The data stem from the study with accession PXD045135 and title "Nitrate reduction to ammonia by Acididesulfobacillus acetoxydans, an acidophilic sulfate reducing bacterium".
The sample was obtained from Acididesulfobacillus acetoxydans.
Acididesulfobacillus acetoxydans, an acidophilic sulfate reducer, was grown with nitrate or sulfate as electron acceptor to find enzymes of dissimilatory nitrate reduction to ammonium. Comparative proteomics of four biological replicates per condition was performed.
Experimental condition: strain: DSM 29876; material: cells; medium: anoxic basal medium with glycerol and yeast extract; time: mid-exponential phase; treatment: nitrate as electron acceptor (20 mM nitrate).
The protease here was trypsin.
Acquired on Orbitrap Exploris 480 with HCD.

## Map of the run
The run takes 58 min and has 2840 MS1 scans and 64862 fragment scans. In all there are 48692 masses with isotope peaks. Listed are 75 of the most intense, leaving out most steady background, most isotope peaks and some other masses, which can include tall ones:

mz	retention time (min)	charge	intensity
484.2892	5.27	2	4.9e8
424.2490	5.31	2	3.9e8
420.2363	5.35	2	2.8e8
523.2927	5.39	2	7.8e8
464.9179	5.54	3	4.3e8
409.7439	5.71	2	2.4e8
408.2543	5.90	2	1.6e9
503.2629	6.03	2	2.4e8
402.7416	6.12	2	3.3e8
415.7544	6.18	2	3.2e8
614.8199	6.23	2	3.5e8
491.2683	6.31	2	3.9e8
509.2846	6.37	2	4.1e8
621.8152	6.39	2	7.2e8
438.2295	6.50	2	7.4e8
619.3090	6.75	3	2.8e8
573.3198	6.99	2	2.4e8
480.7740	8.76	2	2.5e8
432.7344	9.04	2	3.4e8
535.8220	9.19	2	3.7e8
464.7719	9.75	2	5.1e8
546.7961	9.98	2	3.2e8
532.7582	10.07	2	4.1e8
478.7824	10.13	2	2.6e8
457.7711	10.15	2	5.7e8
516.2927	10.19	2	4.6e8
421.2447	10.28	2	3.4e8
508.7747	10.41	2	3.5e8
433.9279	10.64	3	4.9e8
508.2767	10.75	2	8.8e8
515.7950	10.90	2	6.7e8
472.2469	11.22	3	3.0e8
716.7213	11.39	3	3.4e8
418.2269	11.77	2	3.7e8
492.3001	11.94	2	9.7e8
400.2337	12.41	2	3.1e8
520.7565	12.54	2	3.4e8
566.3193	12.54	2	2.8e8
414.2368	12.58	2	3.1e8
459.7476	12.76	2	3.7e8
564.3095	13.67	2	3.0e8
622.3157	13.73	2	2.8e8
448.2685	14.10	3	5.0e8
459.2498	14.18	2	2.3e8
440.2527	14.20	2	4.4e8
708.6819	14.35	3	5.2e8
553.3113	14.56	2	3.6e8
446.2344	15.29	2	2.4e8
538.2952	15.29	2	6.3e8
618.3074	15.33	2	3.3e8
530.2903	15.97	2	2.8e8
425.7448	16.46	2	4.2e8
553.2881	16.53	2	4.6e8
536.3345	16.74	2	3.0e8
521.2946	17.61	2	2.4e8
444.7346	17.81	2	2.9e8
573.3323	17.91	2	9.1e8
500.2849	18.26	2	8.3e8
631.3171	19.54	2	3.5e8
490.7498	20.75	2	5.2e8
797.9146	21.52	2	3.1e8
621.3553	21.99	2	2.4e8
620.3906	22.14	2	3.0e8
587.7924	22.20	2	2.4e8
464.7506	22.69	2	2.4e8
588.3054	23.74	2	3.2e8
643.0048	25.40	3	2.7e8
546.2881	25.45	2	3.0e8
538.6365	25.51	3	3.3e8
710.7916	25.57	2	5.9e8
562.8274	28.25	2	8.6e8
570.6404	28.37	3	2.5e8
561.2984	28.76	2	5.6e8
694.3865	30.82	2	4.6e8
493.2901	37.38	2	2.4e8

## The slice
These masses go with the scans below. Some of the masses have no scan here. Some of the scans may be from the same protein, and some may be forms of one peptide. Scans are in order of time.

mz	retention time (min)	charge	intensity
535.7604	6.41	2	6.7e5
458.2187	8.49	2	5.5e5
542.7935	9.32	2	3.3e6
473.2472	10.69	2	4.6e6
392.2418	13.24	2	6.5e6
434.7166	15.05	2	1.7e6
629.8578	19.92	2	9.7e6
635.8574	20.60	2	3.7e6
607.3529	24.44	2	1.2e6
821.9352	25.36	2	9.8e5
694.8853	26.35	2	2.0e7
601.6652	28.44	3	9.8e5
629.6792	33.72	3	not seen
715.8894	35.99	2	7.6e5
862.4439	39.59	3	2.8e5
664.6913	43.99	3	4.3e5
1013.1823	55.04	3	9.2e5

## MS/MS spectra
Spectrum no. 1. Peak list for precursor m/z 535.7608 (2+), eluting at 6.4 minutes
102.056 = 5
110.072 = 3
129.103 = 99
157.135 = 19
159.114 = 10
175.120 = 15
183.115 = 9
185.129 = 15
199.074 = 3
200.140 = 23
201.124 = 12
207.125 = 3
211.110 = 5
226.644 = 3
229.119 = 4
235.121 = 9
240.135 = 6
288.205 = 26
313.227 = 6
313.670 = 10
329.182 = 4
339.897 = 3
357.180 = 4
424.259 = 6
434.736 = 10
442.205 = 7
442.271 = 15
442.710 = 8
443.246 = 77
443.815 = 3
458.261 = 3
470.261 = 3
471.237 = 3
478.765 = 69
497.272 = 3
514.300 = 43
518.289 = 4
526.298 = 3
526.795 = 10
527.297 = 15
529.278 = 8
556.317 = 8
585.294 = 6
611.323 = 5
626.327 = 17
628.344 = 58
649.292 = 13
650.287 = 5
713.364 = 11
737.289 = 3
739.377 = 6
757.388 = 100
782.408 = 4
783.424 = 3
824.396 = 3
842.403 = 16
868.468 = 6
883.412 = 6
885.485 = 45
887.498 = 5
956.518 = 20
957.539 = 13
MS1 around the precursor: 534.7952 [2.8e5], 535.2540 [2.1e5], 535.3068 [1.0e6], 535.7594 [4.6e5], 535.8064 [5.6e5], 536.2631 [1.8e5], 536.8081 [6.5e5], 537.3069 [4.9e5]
Likeliest peptide: EVESPPAGER (prob. 0.90)
From: RNA pseudouridylate synthase (DEACI_0152, A0A8S0WHQ4)
Annotation: y6 (626.327), y8 (842.403), y1 (175.120), a2 (201.124), y7 (713.364), y6^2 (313.670), y5 (529.278), a1 (102.056), b2-H2O (211.110), y7^2 (357.180), b2 (229.119), y9^2 (471.237), y8-H2O (824.396)
Likely also present: IAKENPELR (2+), giving b2 (185.129), y2 (288.205), b3 (313.227), y4 (514.300), y5 (628.344), y6 (757.388), b7 (782.408), y7 (885.485), y8 (956.518)

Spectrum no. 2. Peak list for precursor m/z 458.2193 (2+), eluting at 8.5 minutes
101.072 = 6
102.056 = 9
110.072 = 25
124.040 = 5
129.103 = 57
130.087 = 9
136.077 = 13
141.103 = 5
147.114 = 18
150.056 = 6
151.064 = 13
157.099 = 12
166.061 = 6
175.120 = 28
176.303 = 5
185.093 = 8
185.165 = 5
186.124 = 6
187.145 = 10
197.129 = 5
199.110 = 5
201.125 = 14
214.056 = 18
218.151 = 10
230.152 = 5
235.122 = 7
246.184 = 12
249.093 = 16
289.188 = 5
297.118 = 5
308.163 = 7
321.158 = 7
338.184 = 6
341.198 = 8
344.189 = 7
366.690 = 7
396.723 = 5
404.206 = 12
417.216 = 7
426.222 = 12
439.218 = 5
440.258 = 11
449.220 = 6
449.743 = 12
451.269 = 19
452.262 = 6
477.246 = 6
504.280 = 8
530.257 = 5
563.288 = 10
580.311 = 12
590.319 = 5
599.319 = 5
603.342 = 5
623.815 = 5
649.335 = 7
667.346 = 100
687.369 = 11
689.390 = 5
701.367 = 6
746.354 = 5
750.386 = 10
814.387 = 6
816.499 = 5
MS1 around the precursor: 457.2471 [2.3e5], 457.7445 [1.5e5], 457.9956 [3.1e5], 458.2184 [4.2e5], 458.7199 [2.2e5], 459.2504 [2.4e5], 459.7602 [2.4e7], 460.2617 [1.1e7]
Likeliest peptide: TM[Oxidation]SEIYR (prob. 0.99)
From: Beta sliding clamp (DEACI_0452, A0A8S0VVM9)
Annotation: y5 (667.346), y1 (175.120), y3 (451.269), b2 (249.093), imm(Y) (136.077), y4 (580.311), prec-CH4SO^2 (426.222), y4-NH3 (563.288), y6-CH4SO (750.386), imm(E) (102.056), b2-CH4SO (185.093), y2-NH3 (321.158), y5-H2O (649.335), y2 (338.184), y6 (814.387)

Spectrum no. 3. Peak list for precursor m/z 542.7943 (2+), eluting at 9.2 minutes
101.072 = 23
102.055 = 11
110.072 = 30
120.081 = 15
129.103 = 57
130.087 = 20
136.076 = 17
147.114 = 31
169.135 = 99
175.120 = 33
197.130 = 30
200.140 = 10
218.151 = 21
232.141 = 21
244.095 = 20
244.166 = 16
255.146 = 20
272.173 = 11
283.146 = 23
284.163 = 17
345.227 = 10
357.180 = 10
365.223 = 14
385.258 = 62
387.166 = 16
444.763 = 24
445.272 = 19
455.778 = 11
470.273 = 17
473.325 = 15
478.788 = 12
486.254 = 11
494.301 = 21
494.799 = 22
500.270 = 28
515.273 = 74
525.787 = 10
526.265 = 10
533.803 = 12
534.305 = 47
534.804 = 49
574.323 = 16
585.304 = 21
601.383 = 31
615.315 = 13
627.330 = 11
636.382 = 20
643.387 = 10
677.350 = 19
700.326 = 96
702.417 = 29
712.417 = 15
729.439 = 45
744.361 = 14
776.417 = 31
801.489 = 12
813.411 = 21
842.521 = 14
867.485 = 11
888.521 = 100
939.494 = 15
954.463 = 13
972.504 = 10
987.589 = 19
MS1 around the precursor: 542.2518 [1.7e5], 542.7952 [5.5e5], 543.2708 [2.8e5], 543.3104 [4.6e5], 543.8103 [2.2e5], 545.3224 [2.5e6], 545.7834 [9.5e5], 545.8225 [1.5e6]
Likeliest peptide: LAREDDLPR (prob. 0.99)
From: Gcn5-related N-acetyltransferase (GNAT) domain protein (DEACI_1838, A0A8S0Y2U0)
Annotation: b6 (700.326), y3 (385.258), y1 (175.120), b5 (585.304), b7 (813.411), y2-NH3 (255.146), b4 (470.273), y6 (744.361), y8-NH3 (954.463), y5 (615.315), y8^2 (486.254), y2 (272.173), imm(E) (102.055)

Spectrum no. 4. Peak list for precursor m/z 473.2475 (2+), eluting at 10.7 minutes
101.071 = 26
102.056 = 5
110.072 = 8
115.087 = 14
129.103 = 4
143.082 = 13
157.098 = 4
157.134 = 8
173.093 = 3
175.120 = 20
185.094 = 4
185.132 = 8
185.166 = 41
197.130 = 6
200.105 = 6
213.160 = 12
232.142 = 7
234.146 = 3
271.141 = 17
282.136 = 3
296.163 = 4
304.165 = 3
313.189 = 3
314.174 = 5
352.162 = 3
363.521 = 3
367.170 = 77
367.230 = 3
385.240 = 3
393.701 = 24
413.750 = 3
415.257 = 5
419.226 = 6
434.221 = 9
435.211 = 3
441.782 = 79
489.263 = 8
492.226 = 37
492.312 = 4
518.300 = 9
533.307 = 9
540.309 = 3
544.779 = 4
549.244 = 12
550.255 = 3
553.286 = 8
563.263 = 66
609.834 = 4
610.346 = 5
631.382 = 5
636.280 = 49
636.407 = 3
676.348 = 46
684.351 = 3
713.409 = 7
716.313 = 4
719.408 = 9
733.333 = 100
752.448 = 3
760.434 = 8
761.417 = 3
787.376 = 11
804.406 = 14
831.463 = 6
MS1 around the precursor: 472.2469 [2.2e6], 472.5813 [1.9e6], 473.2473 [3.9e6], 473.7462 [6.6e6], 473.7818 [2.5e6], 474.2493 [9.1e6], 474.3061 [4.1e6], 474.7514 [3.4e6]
Likeliest peptide: VLPSDQMR (prob. 0.99)
From: Beta sliding clamp (DEACI_0452, A0A8S0VVM9)
Annotation: y6 (733.333), y6^2 (367.170), y5 (636.280), a2 (185.166), imm(Q) (101.071), y1 (175.120), y4 (549.244), b2 (213.160), y3 (434.221), y6-NH3 (716.313)
Likely also present: AAQLAGMER (2+), giving b2 (143.082), b3 (271.141), y2 (304.165), y4 (492.226), y5 (563.263), y6 (676.348), y7 (804.406)

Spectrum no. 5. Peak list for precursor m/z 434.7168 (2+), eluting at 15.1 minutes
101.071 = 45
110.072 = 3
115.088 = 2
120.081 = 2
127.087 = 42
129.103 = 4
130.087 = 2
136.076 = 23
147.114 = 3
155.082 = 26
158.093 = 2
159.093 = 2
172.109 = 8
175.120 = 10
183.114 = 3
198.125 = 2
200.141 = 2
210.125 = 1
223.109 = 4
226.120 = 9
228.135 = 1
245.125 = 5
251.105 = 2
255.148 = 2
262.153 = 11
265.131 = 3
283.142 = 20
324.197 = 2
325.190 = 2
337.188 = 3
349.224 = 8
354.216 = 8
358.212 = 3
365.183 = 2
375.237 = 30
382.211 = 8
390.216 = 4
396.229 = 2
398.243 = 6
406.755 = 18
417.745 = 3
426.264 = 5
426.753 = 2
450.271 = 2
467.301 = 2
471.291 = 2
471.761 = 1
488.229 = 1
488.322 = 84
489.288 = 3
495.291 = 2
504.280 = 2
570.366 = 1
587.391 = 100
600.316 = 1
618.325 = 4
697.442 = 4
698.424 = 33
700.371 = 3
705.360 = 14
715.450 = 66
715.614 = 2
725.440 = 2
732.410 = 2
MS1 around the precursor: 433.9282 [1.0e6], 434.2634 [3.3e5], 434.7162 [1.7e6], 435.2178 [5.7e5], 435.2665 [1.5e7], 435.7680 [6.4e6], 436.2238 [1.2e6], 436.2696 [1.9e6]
Likeliest peptide: YSEVGWK (prob. 0.90)
From: Gcn5-related N-acetyltransferase (GNAT) domain protein (DEACI_1838, A0A8S0Y2U0)
Annotation: imm(Y) (136.076), y6 (705.360), a2 (223.109), y1-H2O (129.103), y3 (390.216), y5 (618.325), y1 (147.114), y4 (489.288), y1-NH3 (130.087), imm(W) (159.093), b2 (251.105), y5-H2O (600.316)
Likely also present: GPQVLLSR (2+), giving b2 (155.082), y1 (175.120), y2 (262.153), b3 (283.142), y3 (375.237), b4 (382.211), y4 (488.322), y5 (587.391), y6 (715.450)

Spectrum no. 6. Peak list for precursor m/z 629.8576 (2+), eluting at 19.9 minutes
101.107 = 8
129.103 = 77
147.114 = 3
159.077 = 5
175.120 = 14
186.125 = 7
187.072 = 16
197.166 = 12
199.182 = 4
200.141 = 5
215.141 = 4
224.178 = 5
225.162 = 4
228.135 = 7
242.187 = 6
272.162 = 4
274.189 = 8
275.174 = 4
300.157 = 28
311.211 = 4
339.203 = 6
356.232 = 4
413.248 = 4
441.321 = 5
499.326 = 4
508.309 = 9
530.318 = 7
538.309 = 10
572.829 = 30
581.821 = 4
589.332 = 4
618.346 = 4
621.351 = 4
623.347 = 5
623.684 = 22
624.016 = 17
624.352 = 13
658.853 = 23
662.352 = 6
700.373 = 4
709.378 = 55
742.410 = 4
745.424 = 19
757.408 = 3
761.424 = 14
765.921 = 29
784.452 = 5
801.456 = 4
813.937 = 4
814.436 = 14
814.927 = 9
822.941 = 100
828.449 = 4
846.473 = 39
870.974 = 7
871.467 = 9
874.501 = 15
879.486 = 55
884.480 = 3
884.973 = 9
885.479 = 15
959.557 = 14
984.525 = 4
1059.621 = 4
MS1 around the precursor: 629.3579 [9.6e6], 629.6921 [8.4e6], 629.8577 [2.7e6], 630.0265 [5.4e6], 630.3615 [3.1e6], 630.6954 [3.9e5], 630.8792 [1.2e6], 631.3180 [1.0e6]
Likeliest peptide: DALLTGVNTVQK (prob. 0.99)
From: Beta sliding clamp (DEACI_0452, A0A8S0VVM9)
Annotation: y1-H2O (129.103), y8 (846.473), b3 (300.157), y7 (745.424), b2 (187.072), b9 (885.479), y9 (959.557), imm(K) (101.107), a2 (159.077), y2 (275.174), y5 (589.332), a3 (272.162), y3-H2O (356.232), y1 (147.114)
Likely also present: SLGKLVETTVGR (2+), giving y1 (175.120), b5 (499.326), y6 (662.352), y7 (761.424), y8 (874.501), y10 (1059.621)

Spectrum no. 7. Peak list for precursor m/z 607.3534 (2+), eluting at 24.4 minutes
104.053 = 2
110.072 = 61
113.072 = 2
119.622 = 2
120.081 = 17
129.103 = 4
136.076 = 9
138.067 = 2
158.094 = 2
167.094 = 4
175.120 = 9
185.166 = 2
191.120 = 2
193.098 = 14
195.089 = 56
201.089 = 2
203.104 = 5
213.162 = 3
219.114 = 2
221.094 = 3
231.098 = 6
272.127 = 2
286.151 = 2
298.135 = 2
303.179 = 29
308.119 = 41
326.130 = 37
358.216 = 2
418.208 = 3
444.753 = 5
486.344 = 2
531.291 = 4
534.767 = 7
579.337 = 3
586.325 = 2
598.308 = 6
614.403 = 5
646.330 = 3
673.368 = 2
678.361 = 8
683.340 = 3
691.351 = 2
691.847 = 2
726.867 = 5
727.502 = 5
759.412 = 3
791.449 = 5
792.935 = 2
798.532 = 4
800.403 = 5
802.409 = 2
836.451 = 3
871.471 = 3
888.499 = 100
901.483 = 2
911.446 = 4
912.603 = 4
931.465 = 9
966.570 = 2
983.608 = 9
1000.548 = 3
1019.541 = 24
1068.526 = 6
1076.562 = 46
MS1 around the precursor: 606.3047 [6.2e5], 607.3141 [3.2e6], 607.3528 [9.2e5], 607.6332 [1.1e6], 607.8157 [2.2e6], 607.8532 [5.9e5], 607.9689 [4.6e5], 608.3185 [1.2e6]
Likeliest peptide: TEANALQVIVR (prob. 0.90)
From: Gcn5-related N-acetyltransferase (GNAT) domain protein (DEACI_1838, A0A8S0Y2U0)
Annotation: y1 (175.120), y9 (983.608), b2 (231.098), a2 (203.104), y5 (614.403), y7 (798.532), y4 (486.344), y1-NH3 (158.094), y9-NH3 (966.570)
Likely also present: HGMPLFLDGAR (2+), giving b2 (195.089), y3 (303.179), b3 (326.130), y4 (418.208), y5 (531.291), y6 (678.361), b6 (683.340), y7 (791.449), y8 (888.499), b8 (911.446), y9 (1019.541), y10 (1076.562)

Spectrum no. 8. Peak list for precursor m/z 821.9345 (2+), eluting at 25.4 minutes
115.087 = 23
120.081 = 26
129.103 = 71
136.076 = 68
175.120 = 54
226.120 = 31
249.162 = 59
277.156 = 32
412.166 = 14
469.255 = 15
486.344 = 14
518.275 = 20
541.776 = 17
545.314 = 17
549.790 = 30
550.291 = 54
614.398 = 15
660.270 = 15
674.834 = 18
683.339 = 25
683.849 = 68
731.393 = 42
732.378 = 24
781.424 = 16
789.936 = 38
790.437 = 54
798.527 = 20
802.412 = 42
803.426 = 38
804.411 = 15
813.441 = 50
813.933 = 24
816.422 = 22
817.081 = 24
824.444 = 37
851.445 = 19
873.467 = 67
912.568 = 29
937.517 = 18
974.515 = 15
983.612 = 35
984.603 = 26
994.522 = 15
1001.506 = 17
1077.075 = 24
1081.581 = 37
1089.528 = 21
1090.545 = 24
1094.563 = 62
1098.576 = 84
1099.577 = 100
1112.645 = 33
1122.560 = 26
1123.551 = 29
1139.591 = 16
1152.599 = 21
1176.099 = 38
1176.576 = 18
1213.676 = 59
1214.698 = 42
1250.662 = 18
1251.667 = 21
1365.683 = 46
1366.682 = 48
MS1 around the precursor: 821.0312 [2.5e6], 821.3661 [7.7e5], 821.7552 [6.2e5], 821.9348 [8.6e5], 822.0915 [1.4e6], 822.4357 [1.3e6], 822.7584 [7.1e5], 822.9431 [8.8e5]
Likeliest peptide: M[Oxidation]N[Ammonia-loss]GKTEANALQVIVR (prob. 0.40)
From: Gcn5-related N-acetyltransferase (GNAT) domain protein (DEACI_1838, A0A8S0Y2U0), if the peptide is right
Annotation: y11 (1213.676), prec-CH4SO^2 M+1 (790.437), y1 (175.120), prec-CH4SO^2 (789.936), y9 (983.612), y10 (1112.645), y8 (912.568), y7 (798.527), y5 (614.398), b6 (660.270), b4-H2O (412.166), y4 (486.344)

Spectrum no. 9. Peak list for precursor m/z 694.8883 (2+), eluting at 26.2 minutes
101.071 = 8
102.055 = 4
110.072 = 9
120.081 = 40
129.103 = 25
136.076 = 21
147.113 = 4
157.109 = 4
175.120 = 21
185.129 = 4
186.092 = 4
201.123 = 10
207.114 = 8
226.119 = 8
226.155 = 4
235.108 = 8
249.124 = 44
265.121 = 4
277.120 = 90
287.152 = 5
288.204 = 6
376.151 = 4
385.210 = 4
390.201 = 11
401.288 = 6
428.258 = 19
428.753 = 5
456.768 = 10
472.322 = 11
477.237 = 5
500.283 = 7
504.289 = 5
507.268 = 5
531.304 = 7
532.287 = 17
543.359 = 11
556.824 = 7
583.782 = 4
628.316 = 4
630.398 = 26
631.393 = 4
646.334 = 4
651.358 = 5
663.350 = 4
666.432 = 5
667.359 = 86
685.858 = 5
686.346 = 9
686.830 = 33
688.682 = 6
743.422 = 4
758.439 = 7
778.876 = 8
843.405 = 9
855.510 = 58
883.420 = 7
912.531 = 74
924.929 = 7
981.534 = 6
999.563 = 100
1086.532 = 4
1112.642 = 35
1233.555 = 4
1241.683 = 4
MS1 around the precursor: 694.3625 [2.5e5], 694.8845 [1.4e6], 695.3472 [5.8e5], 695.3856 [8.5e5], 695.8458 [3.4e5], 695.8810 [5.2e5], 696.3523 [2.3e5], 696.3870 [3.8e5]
Likeliest peptide: FELSGPQSAAIIR (prob. 0.99)
From: Beta sliding clamp (DEACI_0452, A0A8S0VVM9)
Annotation: y10 (999.563), b2 (277.120), y9 (912.531), y8 (855.510), a2 (249.124), imm(F) (120.081), y11 (1112.642), y6 (630.398), y1 (175.120), y8^2 (428.258), y4 (472.322), b3 (390.201), y5 (543.359), y9^2 (456.768), internal LS (201.123), imm(Q) (101.071), internal PQ (226.119), y11^2 (556.824), y10^2 (500.283), y2 (288.204), y10-H2O (981.534), y3 (401.288), b4 (477.237), imm(E) (102.055), internal AI (185.129), y12 (1241.683), y1-H2O (157.109)

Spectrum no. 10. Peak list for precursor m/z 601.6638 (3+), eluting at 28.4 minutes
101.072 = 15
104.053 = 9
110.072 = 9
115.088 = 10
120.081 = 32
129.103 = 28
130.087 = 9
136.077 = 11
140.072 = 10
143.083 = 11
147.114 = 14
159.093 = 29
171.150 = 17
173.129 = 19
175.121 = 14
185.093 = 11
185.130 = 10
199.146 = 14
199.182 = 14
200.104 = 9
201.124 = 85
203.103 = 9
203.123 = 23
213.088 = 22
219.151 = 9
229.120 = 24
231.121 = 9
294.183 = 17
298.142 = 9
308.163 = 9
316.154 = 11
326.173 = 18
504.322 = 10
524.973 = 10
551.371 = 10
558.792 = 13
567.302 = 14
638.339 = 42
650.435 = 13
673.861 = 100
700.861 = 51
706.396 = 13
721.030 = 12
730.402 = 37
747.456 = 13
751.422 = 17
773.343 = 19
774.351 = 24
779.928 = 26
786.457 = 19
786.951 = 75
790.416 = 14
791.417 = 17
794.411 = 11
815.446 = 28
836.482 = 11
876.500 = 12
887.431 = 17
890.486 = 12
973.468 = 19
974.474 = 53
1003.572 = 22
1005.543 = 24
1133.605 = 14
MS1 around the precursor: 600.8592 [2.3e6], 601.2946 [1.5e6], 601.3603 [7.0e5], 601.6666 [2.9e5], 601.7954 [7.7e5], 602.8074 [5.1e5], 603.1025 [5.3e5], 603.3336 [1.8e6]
Likeliest peptide: ETLIAAAQEESRPIFK (prob. 0.99)
From: Beta sliding clamp (DEACI_0452, A0A8S0VVM9)
Annotation: y12^2 (673.861), y14^2 (786.951), y11^2 (638.339), y13^2 (730.402), imm(F) (120.081), y1-H2O (129.103), y8 (1005.543), b2-H2O (213.088), b3-H2O (326.173), y2 (294.183), imm(Q) (101.072), y9^2 (567.302), y9 (1133.605), y1 (147.114), y6 (747.456), y9-NH3^2 (558.792), y7 (876.500), y4 (504.322), y1-NH3 (130.087), a2 (203.103)

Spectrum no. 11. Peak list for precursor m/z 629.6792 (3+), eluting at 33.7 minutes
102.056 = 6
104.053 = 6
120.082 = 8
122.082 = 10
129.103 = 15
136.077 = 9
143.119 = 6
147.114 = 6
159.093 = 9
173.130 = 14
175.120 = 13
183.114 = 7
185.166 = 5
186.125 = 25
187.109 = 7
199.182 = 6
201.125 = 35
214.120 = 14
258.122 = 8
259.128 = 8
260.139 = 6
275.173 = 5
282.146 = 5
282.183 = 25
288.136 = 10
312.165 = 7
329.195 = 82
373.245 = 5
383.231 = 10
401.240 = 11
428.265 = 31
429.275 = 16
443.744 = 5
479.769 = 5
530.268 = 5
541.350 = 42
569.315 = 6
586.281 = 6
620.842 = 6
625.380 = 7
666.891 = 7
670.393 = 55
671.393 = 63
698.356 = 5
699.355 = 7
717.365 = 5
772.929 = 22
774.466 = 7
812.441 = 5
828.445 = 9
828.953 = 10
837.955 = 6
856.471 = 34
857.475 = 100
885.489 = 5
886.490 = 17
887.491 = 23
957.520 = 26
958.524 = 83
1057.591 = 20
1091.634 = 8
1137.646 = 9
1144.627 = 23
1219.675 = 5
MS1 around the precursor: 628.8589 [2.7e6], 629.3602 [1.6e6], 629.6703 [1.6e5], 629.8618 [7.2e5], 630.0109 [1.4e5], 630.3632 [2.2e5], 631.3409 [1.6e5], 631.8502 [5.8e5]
Likeliest peptide: NVEPDLQSIFLRAEAGK (prob. 0.90)
From: Beta sliding clamp (DEACI_0452, A0A8S0VVM9)
Annotation: a2 (186.125), y14^2 (772.929), y1-H2O (129.103), b2 (214.120), y15-H2O^2 M+1 (828.953), y15-H2O^2 (828.445), y10 (1091.634), imm(F) (120.082), y2-NH3 (187.109), y12^2 (666.891), y1 (147.114), imm(E) (102.056), y11 (1219.675), y3 (275.173)
Likely also present: LSVTWELVPGR (2+), giving y1 (175.120), b2 (201.125), y3 (329.195), b4 (401.240), y4 (428.265), y5 (541.350), y6 (670.393), y7 (856.471), y8 (957.520)

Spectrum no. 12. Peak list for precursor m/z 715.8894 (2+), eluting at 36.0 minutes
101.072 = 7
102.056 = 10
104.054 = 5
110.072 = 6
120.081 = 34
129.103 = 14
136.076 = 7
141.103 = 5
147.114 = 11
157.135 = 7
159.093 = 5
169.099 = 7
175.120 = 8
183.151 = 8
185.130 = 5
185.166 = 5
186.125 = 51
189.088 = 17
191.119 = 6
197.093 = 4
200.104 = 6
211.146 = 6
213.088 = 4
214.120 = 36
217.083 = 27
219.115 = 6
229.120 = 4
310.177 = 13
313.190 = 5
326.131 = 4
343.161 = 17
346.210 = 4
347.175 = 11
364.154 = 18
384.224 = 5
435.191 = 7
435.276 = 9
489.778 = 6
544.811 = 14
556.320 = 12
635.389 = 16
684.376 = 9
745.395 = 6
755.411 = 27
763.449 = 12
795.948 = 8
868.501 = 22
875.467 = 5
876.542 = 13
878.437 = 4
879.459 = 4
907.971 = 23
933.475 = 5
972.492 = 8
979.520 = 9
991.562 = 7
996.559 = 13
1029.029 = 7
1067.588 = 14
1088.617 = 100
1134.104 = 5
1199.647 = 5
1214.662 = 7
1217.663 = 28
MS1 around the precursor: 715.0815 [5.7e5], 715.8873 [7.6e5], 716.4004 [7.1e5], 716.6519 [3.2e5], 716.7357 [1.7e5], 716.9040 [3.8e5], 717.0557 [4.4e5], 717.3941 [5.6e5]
Relative to scan 11, the neutral mass is about 456.25 Da lighter. Shared peaks include scan 11's b2. Shifted by that mass, divided by the ion's charge: that scan's y10 to 635.389 (y5 here), y14^2 to 544.811 (y9^2 here).
Likeliest peptide: NVEPDLQSIFLR (prob. 0.99)
From: Beta sliding clamp (DEACI_0452, A0A8S0VVM9)
Annotation: y9 (1088.617), a2 (186.125), b2 (214.120), imm(F) (120.081), y10 (1217.663), b3 (343.161), y5 (635.389), y9^2 (544.811), y7 (876.542), y6 (763.449), imm(E) (102.056), y3 (435.276), y1 (175.120), imm(Q) (101.072), y8 (991.562), y10-H2O (1199.647), b2-NH3 (197.093), b3-NH3 (326.131), internal VE (229.120), internal PD (213.088)
Likely also present: SEFAQLAQFVYK (2+), giving y1 (147.114), b2 (217.083), y2 (310.177), b3 (364.154), b4 (435.191), y4 (556.320), y5 (684.376), y6 (755.411), y7 (868.501), y8 (996.559), y9 (1067.588), y10 (1214.662)

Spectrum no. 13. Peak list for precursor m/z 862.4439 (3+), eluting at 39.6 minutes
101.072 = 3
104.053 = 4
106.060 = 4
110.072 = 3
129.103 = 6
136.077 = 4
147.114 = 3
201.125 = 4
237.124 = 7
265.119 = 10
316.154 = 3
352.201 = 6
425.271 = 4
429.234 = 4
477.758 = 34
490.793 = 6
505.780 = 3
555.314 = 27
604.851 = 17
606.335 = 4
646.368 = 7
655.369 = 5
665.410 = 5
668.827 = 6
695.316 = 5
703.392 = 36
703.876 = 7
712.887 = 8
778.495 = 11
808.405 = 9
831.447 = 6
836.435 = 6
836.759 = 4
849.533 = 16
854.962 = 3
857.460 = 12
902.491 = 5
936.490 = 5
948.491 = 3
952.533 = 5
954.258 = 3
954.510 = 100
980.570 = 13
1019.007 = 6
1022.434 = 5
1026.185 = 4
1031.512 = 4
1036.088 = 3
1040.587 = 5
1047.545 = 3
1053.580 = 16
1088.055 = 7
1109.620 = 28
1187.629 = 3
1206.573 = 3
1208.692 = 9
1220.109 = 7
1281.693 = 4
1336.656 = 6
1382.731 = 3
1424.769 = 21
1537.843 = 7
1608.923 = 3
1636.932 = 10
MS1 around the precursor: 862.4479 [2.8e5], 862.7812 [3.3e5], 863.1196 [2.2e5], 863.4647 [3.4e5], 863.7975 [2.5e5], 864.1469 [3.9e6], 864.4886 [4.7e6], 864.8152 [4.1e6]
Likeliest peptide: no confident match

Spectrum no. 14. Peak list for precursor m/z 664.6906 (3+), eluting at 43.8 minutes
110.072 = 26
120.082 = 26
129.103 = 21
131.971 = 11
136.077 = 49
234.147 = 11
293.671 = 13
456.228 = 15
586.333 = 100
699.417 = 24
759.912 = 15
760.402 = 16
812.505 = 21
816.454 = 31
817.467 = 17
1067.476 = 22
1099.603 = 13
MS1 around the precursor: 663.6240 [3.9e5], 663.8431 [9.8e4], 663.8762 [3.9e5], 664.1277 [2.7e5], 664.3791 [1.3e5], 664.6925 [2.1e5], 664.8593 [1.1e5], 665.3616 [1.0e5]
Likeliest peptide: TPADENYLYLLLPVRTN (prob. 0.90)
From: Beta sliding clamp (DEACI_0452, A0A8S0VVM9)
Annotation: y5 (586.333), imm(Y) (136.077), y6 (699.417), b9 (1067.476), y7 (812.505), y5^2 (293.671)

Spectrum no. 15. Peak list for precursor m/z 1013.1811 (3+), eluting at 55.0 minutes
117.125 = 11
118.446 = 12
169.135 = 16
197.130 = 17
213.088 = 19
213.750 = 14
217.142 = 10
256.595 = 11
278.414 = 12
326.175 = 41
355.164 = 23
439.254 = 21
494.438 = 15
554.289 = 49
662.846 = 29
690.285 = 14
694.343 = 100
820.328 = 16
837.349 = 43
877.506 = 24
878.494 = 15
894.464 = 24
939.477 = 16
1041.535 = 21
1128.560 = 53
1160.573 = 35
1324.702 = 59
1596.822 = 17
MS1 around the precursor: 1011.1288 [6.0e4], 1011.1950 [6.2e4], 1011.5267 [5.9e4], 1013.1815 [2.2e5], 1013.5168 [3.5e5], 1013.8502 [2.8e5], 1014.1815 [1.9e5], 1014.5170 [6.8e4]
Likeliest peptide: GYDPEQFPLLPDLLDPVSFSLPSESFK (prob. 0.90)
From: Beta sliding clamp (DEACI_0452, A0A8S0VVM9)
Annotation: y6 (694.343), y12 (1324.702), y10 (1128.560), internal PDLLD (554.289), b7 (837.349), internal LPD (326.175), b10 (1160.573), y12^2 (662.846), y8 (894.464), internal PEQ (355.164), y9 (1041.535), internal DP (213.088), internal PV (197.130), y17^2 (939.477), b7-NH3 (820.328), internal PV-CO (169.135), b6 (690.285)

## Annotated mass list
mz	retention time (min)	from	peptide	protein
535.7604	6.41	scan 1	EVESPPAGER	RNA pseudouridylate synthase (A0A8S0WHQ4)
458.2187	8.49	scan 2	TM[Oxidation]SEIYR	Beta sliding clamp (A0A8S0VVM9)
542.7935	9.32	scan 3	LAREDDLPR	Gcn5-related N-acetyltransferase (GNAT) domain protein (A0A8S0Y2U0)
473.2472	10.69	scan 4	VLPSDQMR	Beta sliding clamp (A0A8S0VVM9)
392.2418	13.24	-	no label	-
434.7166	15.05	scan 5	YSEVGWK	Gcn5-related N-acetyltransferase (GNAT) domain protein (A0A8S0Y2U0)
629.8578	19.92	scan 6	DALLTGVNTVQK	Beta sliding clamp (A0A8S0VVM9)
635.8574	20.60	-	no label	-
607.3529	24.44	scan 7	TEANALQVIVR	Gcn5-related N-acetyltransferase (GNAT) domain protein (A0A8S0Y2U0)
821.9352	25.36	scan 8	M[Oxidation]N[Ammonia-loss]GKTEANALQVIVR (only a guess)	Gcn5-related N-acetyltransferase (GNAT) domain protein (A0A8S0Y2U0), if the peptide is right
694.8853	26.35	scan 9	FELSGPQSAAIIR	Beta sliding clamp (A0A8S0VVM9)
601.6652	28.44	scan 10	ETLIAAAQEESRPIFK	Beta sliding clamp (A0A8S0VVM9)
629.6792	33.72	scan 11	NVEPDLQSIFLRAEAGK	Beta sliding clamp (A0A8S0VVM9)
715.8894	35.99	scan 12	NVEPDLQSIFLR	Beta sliding clamp (A0A8S0VVM9)
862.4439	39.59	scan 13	no label	-
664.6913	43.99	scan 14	TPADENYLYLLLPVRTN	Beta sliding clamp (A0A8S0VVM9)
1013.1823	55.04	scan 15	GYDPEQFPLLPDLLDPVSFSLPSESFK	Beta sliding clamp (A0A8S0VVM9)

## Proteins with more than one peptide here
- Scans 2, 4, 6, 9, 10, 11, 12, 14 and 15: 9 peptides of Beta sliding clamp (DEACI_0452, A0A8S0VVM9). These scans cover residues 8-19, 25-41, 108-134, 139-154, 198-204 and 331-368 of its 368 residues.
- Scans 3, 5 and 7: 3 peptides of Gcn5-related N-acetyltransferase (GNAT) domain protein (DEACI_1838, A0A8S0Y2U0). These scans cover residues 5-24 and 153-159 of its 177 residues. Scan 8 may belong here too.